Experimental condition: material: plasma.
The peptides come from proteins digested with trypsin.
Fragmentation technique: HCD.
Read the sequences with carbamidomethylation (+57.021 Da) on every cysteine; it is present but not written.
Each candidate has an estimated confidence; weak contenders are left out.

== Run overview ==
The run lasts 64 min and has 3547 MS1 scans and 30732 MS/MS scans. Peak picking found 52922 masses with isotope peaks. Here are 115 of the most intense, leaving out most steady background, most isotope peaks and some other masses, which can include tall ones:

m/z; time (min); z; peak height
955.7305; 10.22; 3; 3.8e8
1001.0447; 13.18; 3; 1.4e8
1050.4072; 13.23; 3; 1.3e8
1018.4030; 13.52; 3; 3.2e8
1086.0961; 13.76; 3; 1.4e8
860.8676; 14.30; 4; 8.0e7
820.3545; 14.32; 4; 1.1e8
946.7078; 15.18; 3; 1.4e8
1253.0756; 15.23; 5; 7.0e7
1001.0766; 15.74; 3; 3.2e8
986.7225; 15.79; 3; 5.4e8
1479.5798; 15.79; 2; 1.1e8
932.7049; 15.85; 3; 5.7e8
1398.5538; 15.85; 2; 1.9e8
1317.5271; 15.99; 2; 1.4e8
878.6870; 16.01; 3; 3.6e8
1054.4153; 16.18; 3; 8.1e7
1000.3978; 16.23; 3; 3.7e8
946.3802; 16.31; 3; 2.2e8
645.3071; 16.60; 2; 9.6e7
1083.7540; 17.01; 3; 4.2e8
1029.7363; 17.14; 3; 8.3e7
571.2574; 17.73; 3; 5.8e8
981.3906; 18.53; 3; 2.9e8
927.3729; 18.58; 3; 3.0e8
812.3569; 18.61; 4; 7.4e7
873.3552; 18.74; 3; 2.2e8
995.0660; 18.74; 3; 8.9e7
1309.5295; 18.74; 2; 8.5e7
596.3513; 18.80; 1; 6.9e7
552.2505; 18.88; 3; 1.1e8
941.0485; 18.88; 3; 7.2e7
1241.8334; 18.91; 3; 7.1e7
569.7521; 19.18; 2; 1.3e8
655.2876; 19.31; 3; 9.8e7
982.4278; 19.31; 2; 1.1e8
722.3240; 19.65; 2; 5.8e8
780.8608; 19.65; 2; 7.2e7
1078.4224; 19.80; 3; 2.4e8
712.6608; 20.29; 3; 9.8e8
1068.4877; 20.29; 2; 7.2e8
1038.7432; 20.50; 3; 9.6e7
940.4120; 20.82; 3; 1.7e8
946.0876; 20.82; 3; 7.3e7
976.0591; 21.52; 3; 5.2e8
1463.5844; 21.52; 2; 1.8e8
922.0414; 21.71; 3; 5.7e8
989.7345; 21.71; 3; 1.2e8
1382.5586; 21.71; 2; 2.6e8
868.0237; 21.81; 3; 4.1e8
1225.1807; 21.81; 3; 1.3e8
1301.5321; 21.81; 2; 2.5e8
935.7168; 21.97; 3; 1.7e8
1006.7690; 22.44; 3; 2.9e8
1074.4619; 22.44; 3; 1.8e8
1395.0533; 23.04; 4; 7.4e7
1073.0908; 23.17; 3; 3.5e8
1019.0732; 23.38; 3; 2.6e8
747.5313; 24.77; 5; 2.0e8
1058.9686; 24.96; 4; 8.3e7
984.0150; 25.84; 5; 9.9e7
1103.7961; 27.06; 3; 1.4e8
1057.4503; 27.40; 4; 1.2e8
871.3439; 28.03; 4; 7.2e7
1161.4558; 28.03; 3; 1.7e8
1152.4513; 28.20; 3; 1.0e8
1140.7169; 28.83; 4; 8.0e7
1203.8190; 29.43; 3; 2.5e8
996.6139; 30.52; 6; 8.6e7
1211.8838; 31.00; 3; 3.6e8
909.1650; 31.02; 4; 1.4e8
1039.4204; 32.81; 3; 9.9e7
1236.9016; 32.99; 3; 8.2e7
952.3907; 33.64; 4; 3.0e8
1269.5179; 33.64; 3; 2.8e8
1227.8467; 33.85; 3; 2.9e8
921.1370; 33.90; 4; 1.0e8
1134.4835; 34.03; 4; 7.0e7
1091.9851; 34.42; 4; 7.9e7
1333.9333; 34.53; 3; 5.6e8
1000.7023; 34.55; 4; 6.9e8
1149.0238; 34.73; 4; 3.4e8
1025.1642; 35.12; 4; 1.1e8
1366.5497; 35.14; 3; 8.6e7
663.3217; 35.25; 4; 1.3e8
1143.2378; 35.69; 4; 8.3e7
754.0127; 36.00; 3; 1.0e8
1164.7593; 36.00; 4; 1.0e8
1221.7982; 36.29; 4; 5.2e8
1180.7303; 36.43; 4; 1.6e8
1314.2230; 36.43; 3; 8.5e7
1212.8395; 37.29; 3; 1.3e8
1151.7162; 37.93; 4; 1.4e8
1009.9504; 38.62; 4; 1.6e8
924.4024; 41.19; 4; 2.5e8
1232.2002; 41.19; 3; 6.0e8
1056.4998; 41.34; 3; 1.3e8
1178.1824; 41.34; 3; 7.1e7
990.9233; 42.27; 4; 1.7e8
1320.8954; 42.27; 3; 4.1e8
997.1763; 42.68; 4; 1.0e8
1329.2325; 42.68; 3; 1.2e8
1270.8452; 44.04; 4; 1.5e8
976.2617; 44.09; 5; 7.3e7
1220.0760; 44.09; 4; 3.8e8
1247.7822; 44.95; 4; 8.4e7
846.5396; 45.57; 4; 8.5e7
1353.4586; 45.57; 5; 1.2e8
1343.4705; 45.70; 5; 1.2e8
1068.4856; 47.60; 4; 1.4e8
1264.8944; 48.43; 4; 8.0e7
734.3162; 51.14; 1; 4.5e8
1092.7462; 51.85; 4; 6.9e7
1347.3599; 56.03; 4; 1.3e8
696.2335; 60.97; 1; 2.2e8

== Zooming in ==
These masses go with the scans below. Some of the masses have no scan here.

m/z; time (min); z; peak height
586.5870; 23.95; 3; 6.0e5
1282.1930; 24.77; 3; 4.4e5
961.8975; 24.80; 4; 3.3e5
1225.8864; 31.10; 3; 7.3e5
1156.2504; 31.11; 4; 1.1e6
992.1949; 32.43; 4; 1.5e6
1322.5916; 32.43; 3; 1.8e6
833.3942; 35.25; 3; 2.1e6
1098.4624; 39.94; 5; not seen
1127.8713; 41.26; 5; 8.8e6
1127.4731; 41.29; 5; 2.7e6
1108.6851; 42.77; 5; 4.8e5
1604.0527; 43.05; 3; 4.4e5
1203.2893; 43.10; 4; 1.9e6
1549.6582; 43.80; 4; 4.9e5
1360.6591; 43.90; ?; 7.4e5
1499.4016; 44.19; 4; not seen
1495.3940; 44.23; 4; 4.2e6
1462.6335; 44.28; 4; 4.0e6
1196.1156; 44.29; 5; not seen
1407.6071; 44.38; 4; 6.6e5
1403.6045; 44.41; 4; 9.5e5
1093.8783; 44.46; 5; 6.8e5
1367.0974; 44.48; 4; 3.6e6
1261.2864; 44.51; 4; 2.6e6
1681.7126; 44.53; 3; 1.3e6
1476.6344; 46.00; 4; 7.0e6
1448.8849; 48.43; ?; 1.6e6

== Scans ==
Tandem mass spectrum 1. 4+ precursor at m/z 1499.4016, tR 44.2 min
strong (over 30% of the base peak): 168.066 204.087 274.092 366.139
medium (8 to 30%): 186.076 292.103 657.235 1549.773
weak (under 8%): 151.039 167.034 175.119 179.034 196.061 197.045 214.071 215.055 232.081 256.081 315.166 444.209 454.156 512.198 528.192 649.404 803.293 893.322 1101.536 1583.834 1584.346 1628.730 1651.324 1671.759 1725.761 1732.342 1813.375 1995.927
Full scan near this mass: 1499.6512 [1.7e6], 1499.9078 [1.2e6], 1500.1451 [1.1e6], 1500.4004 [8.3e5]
What each peak is: -
Shortlist: none found

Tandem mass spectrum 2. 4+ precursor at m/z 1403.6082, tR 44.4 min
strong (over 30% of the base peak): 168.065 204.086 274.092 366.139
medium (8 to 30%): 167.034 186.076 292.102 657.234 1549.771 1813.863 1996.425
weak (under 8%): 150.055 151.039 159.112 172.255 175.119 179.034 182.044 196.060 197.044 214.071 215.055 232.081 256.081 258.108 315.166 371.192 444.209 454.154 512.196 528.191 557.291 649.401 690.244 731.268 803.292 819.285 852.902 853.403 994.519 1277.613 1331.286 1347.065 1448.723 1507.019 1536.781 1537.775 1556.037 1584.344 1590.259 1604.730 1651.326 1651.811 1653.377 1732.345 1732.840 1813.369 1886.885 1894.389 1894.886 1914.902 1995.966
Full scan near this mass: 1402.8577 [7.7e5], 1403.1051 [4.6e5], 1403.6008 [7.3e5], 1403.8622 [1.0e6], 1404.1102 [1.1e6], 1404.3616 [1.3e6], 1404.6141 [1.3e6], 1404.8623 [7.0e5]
What each peak is:
a2: 159.11
HexNAc-2H2O: 168.07
y1: 175.12
HexNAc-H2O: 186.08
HexNAc: 204.09
internal QE: 258.11
NeuAc-H2O: 274.09
NeuAc: 292.10
b3: 315.17
HexHexNAc: 366.14
internal QEI: 371.19
b4: 444.21
HexHexNAcFuc: 512.20
Hex2HexNAc: 528.19
b5: 557.29
y5: 649.40
HexHexNAcNeuAc: 657.23
y8: 994.52
Y1++: 1549.77
Y3++: 1732.35
Y3++ 13C: 1732.84
Y4++: 1813.37
Y4++ 13C: 1813.86
Y5++: 1894.39
Y5++ 13C: 1894.89
Shortlist:
#1 SVQEIQATFFYFTPN[+2715.9626]KTEDTIFLR 90%

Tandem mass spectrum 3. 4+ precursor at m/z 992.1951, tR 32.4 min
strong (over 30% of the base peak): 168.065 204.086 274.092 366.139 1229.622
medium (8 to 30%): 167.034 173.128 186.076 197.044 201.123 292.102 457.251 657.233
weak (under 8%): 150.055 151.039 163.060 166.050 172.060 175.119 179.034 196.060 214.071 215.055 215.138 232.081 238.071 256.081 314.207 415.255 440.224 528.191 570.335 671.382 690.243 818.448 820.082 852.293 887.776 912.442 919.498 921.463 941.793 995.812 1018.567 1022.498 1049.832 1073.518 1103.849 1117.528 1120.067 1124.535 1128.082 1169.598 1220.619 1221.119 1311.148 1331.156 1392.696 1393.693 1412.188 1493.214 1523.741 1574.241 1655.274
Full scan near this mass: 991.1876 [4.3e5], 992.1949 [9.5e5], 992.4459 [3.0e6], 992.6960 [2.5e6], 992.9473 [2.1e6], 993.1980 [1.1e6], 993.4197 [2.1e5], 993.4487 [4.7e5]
What each peak is:
HexNAc-2H2O: 168.07
a2: 173.13
y1: 175.12
HexNAc-H2O: 186.08
b2: 201.12
HexNAc: 204.09
internal LT: 215.14
NeuAc-H2O: 274.09
NeuAc: 292.10
b3: 314.21
HexHexNAc: 366.14
b4: 415.26
y4-NH3: 440.22
y4: 457.25
Hex2HexNAc: 528.19
y5: 570.34
HexHexNAcNeuAc: 657.23
y6: 671.38
y7: 818.45
Y1+++: 820.08
Y2+++: 887.78
y17-NH3++: 912.44
y8: 919.50
Y3+++: 941.79
Y4+++: 995.81
y9: 1018.57
Y5+++: 1049.83
Y0++: 1128.08
Y1++: 1229.62
Y2++: 1331.16
Y3++: 1412.19
Y4++: 1493.21
Y5++: 1574.24
Shortlist:
#1 TVLTPATNHMGN[+1710.5977]VTFTIPANR 90%

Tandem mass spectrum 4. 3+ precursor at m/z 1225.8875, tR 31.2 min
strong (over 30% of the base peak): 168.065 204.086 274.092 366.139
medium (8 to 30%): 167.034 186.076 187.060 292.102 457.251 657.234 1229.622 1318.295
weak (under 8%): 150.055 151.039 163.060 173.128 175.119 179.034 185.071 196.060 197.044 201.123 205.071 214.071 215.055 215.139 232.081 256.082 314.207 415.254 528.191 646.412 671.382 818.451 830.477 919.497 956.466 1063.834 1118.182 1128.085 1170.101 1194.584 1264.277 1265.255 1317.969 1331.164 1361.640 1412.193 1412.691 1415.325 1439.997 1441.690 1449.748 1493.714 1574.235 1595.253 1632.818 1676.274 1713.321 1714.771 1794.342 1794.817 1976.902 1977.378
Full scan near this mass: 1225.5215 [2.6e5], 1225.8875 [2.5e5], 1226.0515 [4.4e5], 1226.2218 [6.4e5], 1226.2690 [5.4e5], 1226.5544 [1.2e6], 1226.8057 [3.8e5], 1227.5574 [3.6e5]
What each peak is:
HexNAc-2H2O: 168.07
a2: 173.13
y1: 175.12
HexNAc-H2O: 186.08
b2: 201.12
HexNAc: 204.09
internal LT: 215.14
b3: 314.21
HexHexNAc: 366.14
b4: 415.25
y4: 457.25
Hex2HexNAc: 528.19
y6: 671.38
y7: 818.45
y8: 919.50
Y0++: 1128.09
Y1++: 1229.62
Y2++: 1331.16
Y3++: 1412.19
Y3++ 13C: 1412.69
Y5++: 1574.24
Shortlist:
#1 TVLTPATNHMGNVTFTIPANR with an N-glycan of about 1419 Da, composition not settled, taking the precursor as the M+1 isotope peak 90%

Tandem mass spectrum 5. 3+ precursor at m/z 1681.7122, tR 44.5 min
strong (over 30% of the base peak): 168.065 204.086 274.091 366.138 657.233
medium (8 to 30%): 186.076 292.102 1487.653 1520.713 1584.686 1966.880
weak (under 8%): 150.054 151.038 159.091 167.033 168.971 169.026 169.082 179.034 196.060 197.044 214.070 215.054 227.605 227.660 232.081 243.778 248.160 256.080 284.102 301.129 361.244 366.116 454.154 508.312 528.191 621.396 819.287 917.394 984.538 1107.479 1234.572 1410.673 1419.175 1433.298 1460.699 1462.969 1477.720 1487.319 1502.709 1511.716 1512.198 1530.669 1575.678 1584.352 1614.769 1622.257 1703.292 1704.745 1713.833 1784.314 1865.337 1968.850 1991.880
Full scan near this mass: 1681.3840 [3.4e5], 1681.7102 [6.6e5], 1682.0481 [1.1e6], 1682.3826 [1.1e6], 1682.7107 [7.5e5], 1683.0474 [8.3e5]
What each peak is:
imm W: 159.09
HexNAc-2H2O: 168.07
HexNAc-H2O: 186.08
HexNAc: 204.09
y2: 248.16
NeuAc-H2O: 274.09
b2-NH3: 284.10
NeuAc: 292.10
b2: 301.13
y3: 361.24
HexHexNAc: 366.14
y4: 508.31
Hex2HexNAc: 528.19
y5: 621.40
HexHexNAcNeuAc: 657.23
y8: 984.54
b9-NH3: 1107.48
Y0++: 1419.18
y12-NH3: 1460.70
y12: 1477.72
Y1++: 1520.71
y13: 1614.77
Y2++: 1622.26
Y3++: 1703.29
y14: 1713.83
Y4++: 1784.31
Y5++: 1865.34
Shortlist:
#1 WN[+2204.7724]ITMESYVVHTNYDEYAIFLTK at M+1 90%

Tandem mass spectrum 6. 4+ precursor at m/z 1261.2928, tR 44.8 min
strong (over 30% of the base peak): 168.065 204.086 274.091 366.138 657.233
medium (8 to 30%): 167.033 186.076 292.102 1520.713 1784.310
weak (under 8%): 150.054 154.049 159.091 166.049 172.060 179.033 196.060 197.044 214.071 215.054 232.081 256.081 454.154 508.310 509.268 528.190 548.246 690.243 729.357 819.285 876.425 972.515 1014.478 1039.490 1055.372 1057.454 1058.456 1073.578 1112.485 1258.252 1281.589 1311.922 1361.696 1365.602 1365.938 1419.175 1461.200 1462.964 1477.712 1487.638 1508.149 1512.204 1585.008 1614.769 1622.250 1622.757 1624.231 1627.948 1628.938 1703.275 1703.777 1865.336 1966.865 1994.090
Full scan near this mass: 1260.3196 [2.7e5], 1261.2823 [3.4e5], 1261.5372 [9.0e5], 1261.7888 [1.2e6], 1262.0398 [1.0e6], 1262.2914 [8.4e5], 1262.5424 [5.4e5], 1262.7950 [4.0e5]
What each peak is: -
Shortlist: no peptide assigned

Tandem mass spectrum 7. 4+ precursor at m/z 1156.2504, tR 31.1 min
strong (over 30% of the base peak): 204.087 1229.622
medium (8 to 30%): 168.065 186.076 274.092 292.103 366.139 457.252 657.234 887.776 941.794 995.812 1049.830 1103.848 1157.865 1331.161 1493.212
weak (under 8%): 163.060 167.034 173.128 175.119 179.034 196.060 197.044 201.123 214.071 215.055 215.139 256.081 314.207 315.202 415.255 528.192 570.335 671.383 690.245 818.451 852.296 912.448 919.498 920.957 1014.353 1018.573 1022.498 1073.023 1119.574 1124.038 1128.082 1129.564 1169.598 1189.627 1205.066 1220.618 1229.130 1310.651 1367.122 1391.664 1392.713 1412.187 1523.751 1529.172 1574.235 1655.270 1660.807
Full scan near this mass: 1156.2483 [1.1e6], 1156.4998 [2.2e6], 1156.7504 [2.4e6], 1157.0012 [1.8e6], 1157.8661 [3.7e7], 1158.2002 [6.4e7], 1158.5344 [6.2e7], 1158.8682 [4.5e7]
What each peak is:
HexNAc-2H2O: 168.07
a2: 173.13
y1: 175.12
HexNAc-H2O: 186.08
b2: 201.12
HexNAc: 204.09
internal LT: 215.14
NeuAc-H2O: 274.09
NeuAc: 292.10
b3: 314.21
HexHexNAc: 366.14
b4: 415.26
y4: 457.25
Hex2HexNAc: 528.19
y5: 570.34
HexHexNAcNeuAc: 657.23
y6: 671.38
y7: 818.45
Y2+++: 887.78
y17-NH3++: 912.45
y8: 919.50
y17++: 920.96
Y3+++: 941.79
Y4+++: 995.81
y9: 1018.57
Y5+++: 1049.83
Y0++: 1128.08
y11: 1189.63
Y1++: 1229.62
Y2++: 1331.16
Y3++: 1412.19
Y4++: 1493.21
Y5++: 1574.24
Shortlist:
#1 TVLTPATNHMGNVTFTIPANR with an N-glycan of about 2367 Da, composition not settled 90%

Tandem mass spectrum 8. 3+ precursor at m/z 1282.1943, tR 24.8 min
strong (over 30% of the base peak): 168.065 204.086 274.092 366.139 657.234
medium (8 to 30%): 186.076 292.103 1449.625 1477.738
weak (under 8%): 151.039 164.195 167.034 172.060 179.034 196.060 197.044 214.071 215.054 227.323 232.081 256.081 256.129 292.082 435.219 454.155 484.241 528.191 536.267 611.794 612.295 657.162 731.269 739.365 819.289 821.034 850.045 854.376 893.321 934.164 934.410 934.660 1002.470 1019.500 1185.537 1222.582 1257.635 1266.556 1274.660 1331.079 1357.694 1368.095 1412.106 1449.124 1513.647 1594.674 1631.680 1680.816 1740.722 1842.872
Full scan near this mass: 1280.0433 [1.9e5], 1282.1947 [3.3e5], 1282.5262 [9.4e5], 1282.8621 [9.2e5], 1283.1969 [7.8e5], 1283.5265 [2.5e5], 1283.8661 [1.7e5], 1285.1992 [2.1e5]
What each peak is:
HexNAc-2H2O: 168.07
HexNAc-H2O: 186.08
HexNAc: 204.09
internal PSA: 256.13
NeuAc-H2O: 274.09
NeuAc: 292.10
HexHexNAc: 366.14
y4: 435.22
internal PSALD: 484.24
Hex2HexNAc: 528.19
y5: 536.27
HexHexNAcNeuAc: 657.23
Y1++: 739.37
y10-NH3: 1002.47
y10: 1019.50
Y0: 1274.66
Y1: 1477.74
Y2: 1680.82
Y3: 1842.87
Shortlist:
#1 AAIPSALDTN[+2569.9046]SSK 90%

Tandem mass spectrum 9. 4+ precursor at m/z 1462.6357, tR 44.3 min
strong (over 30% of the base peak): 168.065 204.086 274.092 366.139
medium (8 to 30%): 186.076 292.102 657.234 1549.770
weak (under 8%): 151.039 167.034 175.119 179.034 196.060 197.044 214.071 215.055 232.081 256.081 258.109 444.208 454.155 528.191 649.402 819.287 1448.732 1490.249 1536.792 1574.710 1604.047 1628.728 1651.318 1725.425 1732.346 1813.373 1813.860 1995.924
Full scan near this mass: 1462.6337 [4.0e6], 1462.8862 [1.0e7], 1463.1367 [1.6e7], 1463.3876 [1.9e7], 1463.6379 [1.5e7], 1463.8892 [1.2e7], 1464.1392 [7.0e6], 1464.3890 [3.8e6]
What each peak is: -
Shortlist: no confident match

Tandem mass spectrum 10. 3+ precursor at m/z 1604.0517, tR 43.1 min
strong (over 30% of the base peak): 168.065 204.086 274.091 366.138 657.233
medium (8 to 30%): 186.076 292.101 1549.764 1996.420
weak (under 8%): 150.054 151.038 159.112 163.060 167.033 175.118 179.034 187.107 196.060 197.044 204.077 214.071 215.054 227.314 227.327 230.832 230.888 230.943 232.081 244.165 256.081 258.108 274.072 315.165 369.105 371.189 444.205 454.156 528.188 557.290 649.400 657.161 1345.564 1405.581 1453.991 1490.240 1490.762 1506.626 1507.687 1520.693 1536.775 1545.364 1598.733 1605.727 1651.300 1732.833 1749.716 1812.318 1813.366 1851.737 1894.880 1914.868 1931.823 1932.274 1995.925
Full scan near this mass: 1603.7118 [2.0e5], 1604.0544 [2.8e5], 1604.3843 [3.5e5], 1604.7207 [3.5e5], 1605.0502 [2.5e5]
What each peak is:
a2: 159.11
HexNAc-2H2O: 168.07
y1: 175.12
HexNAc-H2O: 186.08
b2: 187.11
HexNAc: 204.09
internal QE: 258.11
NeuAc-H2O: 274.09
NeuAc: 292.10
b3: 315.17
HexHexNAc: 366.14
internal QEI: 371.19
b4: 444.21
Hex2HexNAc: 528.19
b5: 557.29
y5: 649.40
HexHexNAcNeuAc: 657.23
Y1++: 1549.76
Y2++: 1651.30
Y4++: 1813.37
Shortlist:
#1 SVQEIQATFFYFTPN[+1913.6770]KTEDTIFLR at M+1 90%

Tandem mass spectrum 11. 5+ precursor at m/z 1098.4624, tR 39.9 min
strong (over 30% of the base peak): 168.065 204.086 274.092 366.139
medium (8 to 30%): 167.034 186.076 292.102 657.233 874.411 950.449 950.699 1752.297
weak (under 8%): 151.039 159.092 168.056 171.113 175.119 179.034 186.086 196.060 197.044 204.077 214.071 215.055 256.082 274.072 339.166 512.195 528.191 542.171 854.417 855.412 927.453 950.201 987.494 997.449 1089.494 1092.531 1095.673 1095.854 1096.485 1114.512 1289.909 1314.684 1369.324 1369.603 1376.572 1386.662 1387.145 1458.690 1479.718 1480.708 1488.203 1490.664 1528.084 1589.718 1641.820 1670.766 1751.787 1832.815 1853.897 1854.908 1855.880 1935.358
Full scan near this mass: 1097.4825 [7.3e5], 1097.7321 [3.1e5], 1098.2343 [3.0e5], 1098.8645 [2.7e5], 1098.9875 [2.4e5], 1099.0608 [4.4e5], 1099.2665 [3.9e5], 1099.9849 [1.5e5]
What each peak is: -
Shortlist: unassigned

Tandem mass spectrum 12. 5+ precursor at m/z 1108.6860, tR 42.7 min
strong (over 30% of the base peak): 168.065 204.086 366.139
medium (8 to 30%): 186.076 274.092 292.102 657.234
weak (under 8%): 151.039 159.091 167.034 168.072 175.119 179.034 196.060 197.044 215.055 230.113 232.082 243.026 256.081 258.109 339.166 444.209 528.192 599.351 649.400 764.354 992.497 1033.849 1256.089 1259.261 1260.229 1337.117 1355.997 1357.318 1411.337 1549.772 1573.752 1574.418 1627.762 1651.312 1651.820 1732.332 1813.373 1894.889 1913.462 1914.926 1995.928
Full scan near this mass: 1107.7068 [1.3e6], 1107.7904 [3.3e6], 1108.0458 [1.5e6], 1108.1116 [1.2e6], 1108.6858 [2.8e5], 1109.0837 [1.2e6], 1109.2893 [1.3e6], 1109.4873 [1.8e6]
What each peak is: -
Shortlist: unassigned

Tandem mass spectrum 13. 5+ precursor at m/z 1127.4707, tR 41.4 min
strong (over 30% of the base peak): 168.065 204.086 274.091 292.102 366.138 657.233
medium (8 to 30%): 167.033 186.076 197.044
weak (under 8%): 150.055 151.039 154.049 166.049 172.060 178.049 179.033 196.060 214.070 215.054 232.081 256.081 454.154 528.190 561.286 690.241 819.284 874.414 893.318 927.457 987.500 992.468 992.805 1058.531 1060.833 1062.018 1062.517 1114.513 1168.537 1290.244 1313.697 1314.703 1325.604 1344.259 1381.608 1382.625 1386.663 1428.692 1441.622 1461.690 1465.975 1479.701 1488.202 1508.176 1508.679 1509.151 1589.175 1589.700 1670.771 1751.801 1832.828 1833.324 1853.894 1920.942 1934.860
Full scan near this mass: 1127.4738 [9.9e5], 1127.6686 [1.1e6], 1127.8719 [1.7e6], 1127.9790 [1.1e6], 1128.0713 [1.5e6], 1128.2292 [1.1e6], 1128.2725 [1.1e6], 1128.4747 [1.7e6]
What each peak is: -
Shortlist: unassigned

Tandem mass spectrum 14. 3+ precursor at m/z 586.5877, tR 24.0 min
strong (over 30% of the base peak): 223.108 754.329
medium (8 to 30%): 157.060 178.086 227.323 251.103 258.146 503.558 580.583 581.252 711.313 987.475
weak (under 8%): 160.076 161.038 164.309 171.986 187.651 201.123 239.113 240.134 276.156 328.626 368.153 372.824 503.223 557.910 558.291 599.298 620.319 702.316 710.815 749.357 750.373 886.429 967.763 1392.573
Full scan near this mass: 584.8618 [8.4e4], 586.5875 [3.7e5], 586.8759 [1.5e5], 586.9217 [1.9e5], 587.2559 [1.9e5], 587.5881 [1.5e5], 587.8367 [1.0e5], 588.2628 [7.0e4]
What each peak is:
internal TV: 201.12
a2: 223.11
b2: 251.10
y2-H2O: 258.15
y2: 276.16
y13+++: 503.22
y13+++ 13C: 503.56
p-H2O+++: 580.58
y6: 620.32
y12++: 710.82
y13++: 754.33
y8: 886.43
Shortlist:
#1 SYSCQVM[+15.9949]HEGSTVEK 90%

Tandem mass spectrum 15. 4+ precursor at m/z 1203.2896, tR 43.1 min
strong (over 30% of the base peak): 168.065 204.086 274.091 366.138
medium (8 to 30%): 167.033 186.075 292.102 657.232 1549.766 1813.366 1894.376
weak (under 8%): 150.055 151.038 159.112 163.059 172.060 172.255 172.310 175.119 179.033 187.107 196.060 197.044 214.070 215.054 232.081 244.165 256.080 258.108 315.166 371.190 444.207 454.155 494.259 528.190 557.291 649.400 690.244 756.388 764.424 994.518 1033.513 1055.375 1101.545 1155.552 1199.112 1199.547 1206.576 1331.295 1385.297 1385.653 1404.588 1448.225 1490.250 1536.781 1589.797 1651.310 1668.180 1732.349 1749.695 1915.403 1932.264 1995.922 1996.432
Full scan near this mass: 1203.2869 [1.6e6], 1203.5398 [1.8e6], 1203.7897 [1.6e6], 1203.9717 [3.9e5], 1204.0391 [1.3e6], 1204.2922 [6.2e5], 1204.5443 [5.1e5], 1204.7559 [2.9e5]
What each peak is:
a2: 159.11
HexNAc-2H2O: 168.07
y1: 175.12
HexNAc-H2O: 186.08
b2: 187.11
HexNAc: 204.09
internal QE: 258.11
NeuAc-H2O: 274.09
NeuAc: 292.10
b3: 315.17
HexHexNAc: 366.14
internal QEI: 371.19
b4: 444.21
Hex2HexNAc: 528.19
b5: 557.29
y5: 649.40
HexHexNAcNeuAc: 657.23
b7: 756.39
y6: 764.42
y8: 994.52
Y1+++: 1033.51
Y0++: 1448.23
Y1++: 1549.77
Y2++: 1651.31
Y4++: 1813.37
Y5++: 1894.38
Shortlist:
#1 SVQEIQATFFYFTPN[+1913.6770]KTEDTIFLR at M+1 90%

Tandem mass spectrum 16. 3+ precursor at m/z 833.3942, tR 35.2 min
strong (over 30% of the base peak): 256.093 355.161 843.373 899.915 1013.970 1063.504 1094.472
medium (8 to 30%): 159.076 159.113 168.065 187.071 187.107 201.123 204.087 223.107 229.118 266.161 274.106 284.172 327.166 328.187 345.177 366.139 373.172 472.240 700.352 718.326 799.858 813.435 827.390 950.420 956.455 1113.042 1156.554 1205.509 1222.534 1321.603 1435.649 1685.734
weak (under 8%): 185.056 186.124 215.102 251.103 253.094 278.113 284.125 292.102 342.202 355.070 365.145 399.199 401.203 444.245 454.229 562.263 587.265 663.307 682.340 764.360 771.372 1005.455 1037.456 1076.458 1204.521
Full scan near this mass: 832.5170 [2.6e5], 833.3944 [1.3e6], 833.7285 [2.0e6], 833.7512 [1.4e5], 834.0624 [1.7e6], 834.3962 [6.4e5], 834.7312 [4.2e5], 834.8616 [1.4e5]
What each peak is:
a2: 159.08
internal SV-CO: 159.11
b2: 187.07
internal SV: 187.11
internal LS: 201.12
internal VD: 215.10
internal SY-CO: 223.11
internal DL: 229.12
internal SY: 251.10
internal DH: 253.09
b3-H2O: 256.09
y2-H2O: 266.16
b3: 274.11
internal YN: 278.11
y2: 284.17
internal VDL: 328.19
internal DLL: 342.20
a4: 345.18
b4-H2O: 355.16
internal SYN: 365.15
b4: 373.17
y3: 399.20
internal DSVV: 401.20
a5: 444.25
b5-H2O: 454.23
b5: 472.24
y4: 562.26
b6: 587.27
y5: 663.31
b7-H2O: 682.34
b7: 700.35
y13++: 718.33
y6: 764.36
y21+++: 771.37
y14++: 799.86
b8: 813.44
p-H2O+++: 827.39
y15++: 843.37
y16++: 899.92
y8: 950.42
y17++: 956.46
y18-NH3++: 1005.46
y18++: 1013.97
y9: 1037.46
y19++: 1063.50
y10-H2O: 1076.46
y10: 1094.47
y20++: 1113.04
y21++: 1156.55
y11-H2O: 1204.52
y11-NH3: 1205.51
y11: 1222.53
y12: 1321.60
y13: 1435.65
y15: 1685.73
Shortlist:
#1 ADSVVDLLSYNVQGSGETTYDHK 99%

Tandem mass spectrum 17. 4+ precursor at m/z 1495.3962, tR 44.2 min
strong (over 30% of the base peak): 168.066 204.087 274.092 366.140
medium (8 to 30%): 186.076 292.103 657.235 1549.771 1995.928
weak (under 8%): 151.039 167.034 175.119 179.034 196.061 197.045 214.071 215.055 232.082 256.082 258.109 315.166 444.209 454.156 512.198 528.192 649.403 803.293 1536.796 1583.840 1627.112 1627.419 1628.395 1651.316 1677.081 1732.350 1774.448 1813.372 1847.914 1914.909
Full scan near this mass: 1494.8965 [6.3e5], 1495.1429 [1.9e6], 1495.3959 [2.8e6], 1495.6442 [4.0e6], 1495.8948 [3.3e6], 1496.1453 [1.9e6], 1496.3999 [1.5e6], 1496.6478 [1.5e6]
What each peak is: -
Shortlist: unknown

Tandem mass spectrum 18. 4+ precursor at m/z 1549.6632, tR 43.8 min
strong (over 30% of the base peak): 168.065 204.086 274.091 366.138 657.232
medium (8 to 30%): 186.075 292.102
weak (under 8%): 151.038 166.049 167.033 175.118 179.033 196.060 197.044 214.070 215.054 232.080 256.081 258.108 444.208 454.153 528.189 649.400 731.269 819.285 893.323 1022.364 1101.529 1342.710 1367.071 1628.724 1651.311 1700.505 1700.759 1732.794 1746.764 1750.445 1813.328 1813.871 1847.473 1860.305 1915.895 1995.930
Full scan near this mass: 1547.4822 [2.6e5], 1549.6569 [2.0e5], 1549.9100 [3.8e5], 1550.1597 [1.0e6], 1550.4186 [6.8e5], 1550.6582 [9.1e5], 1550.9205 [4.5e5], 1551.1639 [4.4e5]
What each peak is: -
Shortlist: unknown

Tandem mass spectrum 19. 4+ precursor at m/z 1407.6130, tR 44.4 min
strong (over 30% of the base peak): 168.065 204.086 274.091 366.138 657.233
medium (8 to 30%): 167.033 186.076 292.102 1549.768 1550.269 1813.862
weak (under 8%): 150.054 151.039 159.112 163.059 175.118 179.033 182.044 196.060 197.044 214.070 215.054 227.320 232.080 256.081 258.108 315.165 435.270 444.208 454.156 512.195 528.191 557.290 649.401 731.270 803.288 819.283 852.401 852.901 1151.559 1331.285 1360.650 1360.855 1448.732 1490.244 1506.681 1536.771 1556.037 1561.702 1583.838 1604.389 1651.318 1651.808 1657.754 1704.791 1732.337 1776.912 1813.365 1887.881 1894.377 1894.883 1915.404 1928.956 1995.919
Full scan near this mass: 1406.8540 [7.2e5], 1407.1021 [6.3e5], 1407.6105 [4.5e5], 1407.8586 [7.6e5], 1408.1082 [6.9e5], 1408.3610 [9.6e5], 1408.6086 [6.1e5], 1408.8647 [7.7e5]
What each peak is:
a2: 159.11
HexNAc-2H2O: 168.07
y1: 175.12
HexNAc-H2O: 186.08
HexNAc: 204.09
internal QE: 258.11
NeuAc-H2O: 274.09
NeuAc: 292.10
b3: 315.17
HexHexNAc: 366.14
y3: 435.27
b4: 444.21
Hex2HexNAc: 528.19
b5: 557.29
y5: 649.40
HexHexNAcNeuAc: 657.23
b10: 1151.56
Y1++: 1549.77
Y1++ 13C: 1550.27
Y2++: 1651.32
Y2++ 13C: 1651.81
Y3++: 1732.34
Y4++: 1813.37
Y4++ 13C: 1813.86
Y5++: 1894.38
Y5++ 13C: 1894.88
Shortlist:
#1 SVQEIQATFFYFTPNKTEDTIFLR carrying about 2732 Da of N-glycan of unsettled composition 90%

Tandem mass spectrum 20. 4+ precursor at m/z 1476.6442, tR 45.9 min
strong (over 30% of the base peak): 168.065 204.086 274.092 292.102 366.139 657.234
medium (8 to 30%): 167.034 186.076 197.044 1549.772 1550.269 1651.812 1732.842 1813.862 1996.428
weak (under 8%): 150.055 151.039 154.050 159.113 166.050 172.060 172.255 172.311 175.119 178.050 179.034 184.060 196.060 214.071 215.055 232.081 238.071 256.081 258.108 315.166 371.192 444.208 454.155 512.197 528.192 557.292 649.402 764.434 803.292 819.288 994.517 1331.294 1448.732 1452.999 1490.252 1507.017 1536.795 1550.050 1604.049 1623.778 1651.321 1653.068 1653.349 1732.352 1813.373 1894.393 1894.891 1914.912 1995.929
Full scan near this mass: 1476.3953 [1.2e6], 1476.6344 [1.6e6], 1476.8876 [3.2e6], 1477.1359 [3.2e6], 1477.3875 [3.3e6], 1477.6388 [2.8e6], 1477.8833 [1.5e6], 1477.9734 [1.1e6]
What each peak is:
a2: 159.11
HexNAc-2H2O: 168.07
y1: 175.12
HexNAc-H2O: 186.08
HexNAc: 204.09
internal QE: 258.11
NeuAc-H2O: 274.09
NeuAc: 292.10
b3: 315.17
HexHexNAc: 366.14
internal QEI: 371.19
b4: 444.21
HexHexNAcFuc: 512.20
Hex2HexNAc: 528.19
b5: 557.29
y5: 649.40
HexHexNAcNeuAc: 657.23
y6: 764.43
y8: 994.52
Y1++: 1549.77
Y1++ 13C: 1550.27
Y2++: 1651.32
Y2++ 13C: 1651.81
Y4++: 1813.37
Y4++ 13C: 1813.86
Y5++: 1894.39
Y5++ 13C: 1894.89
Shortlist:
#1 SVQEIQATFFYFTPN[+3007.0580]KTEDTIFLR at M+1 90%

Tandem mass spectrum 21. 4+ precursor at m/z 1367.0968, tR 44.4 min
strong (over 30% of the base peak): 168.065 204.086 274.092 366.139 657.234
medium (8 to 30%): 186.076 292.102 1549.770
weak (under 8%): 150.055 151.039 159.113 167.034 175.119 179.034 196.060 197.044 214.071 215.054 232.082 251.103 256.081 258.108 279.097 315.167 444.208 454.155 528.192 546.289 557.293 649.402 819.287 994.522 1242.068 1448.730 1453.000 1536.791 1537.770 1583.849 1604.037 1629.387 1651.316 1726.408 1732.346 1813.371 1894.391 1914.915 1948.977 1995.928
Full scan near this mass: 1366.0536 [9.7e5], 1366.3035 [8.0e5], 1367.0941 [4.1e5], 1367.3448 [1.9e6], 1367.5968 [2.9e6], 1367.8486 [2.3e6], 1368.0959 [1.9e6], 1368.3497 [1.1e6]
What each peak is:
a2: 159.11
HexNAc-2H2O: 168.07
y1: 175.12
HexNAc-H2O: 186.08
HexNAc: 204.09
internal QE: 258.11
NeuAc-H2O: 274.09
NeuAc: 292.10
b3: 315.17
HexHexNAc: 366.14
b4: 444.21
Hex2HexNAc: 528.19
b5: 557.29
y5: 649.40
HexHexNAcNeuAc: 657.23
y8: 994.52
Y1++: 1549.77
Y2++: 1651.32
Y3++: 1732.35
Y4++: 1813.37
Y5++: 1894.39
Shortlist:
#1 SVQEIQATFFYFTPN[+2569.9046]KTEDTIFLR 90%

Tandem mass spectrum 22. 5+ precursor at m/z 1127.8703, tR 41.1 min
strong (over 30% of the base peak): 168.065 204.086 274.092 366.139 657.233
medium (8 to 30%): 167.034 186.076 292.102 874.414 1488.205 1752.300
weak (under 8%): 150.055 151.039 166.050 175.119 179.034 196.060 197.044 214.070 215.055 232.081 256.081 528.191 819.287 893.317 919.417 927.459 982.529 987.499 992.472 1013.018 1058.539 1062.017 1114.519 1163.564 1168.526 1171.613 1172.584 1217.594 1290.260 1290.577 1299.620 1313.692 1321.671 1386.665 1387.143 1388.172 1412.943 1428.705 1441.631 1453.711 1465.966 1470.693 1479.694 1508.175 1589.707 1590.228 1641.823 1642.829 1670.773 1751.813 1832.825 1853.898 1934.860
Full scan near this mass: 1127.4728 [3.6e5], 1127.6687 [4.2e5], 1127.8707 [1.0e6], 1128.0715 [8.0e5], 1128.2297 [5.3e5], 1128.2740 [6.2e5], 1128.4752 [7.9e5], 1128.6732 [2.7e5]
What each peak is:
HexNAc-2H2O: 168.07
y1: 175.12
HexNAc-H2O: 186.08
HexNAc: 204.09
NeuAc-H2O: 274.09
NeuAc: 292.10
HexHexNAc: 366.14
Hex2HexNAc: 528.19
HexHexNAcNeuAc: 657.23
y8: 874.41
b9: 919.42
y18++: 927.46
y9: 987.50
Y1+++: 992.47
y10: 1058.54
y23-NH3++: 1163.56
y11: 1171.61
b26++: 1299.62
y13: 1313.69
Y0++: 1386.67
y14: 1428.71
b14-H2O: 1441.63
Y1++: 1488.21
y16: 1641.82
y16 13C: 1642.83
Y3++: 1670.77
Y4++: 1751.81
Y4++ 13C: 1752.30
Y5++: 1832.83
y18: 1853.90
Shortlist:
#1 N[+2861.0001]ISDGFDGIPDNVDAALALPAHSYSGR at M+2 90%

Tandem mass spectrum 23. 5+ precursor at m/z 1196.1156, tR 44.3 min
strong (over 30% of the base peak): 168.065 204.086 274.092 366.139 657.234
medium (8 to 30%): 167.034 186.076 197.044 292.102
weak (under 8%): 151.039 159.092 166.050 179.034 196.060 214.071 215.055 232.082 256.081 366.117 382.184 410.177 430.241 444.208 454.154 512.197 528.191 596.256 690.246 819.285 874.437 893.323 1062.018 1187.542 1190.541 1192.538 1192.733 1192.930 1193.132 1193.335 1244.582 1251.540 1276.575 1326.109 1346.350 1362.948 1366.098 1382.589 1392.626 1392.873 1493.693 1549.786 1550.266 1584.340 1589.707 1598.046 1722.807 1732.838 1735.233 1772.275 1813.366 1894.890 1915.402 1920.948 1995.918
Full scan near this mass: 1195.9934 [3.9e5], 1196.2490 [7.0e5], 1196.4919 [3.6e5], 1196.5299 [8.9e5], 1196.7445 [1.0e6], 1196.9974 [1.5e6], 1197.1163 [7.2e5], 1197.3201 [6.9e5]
What each peak is: -
Shortlist: unidentified

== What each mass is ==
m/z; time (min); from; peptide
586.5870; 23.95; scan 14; SYSCQVM[+15.9949]HEGSTVEK
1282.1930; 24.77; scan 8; AAIPSALDTN[+2569.9046]SSK
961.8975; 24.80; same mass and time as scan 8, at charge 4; AAIPSALDTN[+2569.9046]SSK
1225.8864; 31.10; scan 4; TVLTPATNHMGNVTFTIPANR plus an N-glycan near 1419 Da; its composition is open, taking the precursor as the M+1 isotope peak
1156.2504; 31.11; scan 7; TVLTPATNHMGNVTFTIPANR carrying about 2367 Da of N-glycan of unsettled composition
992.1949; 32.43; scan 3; TVLTPATNHMGN[+1710.5977]VTFTIPANR
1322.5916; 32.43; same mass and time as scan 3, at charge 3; TVLTPATNHMGN[+1710.5977]VTFTIPANR
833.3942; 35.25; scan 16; ADSVVDLLSYNVQGSGETTYDHK
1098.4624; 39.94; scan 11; not assigned
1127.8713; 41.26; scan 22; N[+2861.0001]ISDGFDGIPDNVDAALALPAHSYSGR at M+2
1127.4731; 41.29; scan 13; not assigned
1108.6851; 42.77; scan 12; not assigned
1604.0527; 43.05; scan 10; SVQEIQATFFYFTPN[+1913.6770]KTEDTIFLR at M+1
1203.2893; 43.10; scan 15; SVQEIQATFFYFTPN[+1913.6770]KTEDTIFLR at M+1
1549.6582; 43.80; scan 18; not assigned
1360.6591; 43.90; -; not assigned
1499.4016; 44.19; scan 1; not assigned
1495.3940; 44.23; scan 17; not assigned
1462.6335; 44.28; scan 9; not assigned
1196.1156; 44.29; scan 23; not assigned
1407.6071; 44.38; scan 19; SVQEIQATFFYFTPNKTEDTIFLR plus an N-glycan near 2732 Da; its composition is open
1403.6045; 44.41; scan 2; SVQEIQATFFYFTPN[+2715.9626]KTEDTIFLR
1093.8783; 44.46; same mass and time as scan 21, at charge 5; SVQEIQATFFYFTPN[+2569.9046]KTEDTIFLR
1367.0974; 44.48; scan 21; SVQEIQATFFYFTPN[+2569.9046]KTEDTIFLR
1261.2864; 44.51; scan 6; not assigned
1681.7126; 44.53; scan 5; WN[+2204.7724]ITMESYVVHTNYDEYAIFLTK at M+1
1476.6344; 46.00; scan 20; SVQEIQATFFYFTPN[+3007.0580]KTEDTIFLR at M+1
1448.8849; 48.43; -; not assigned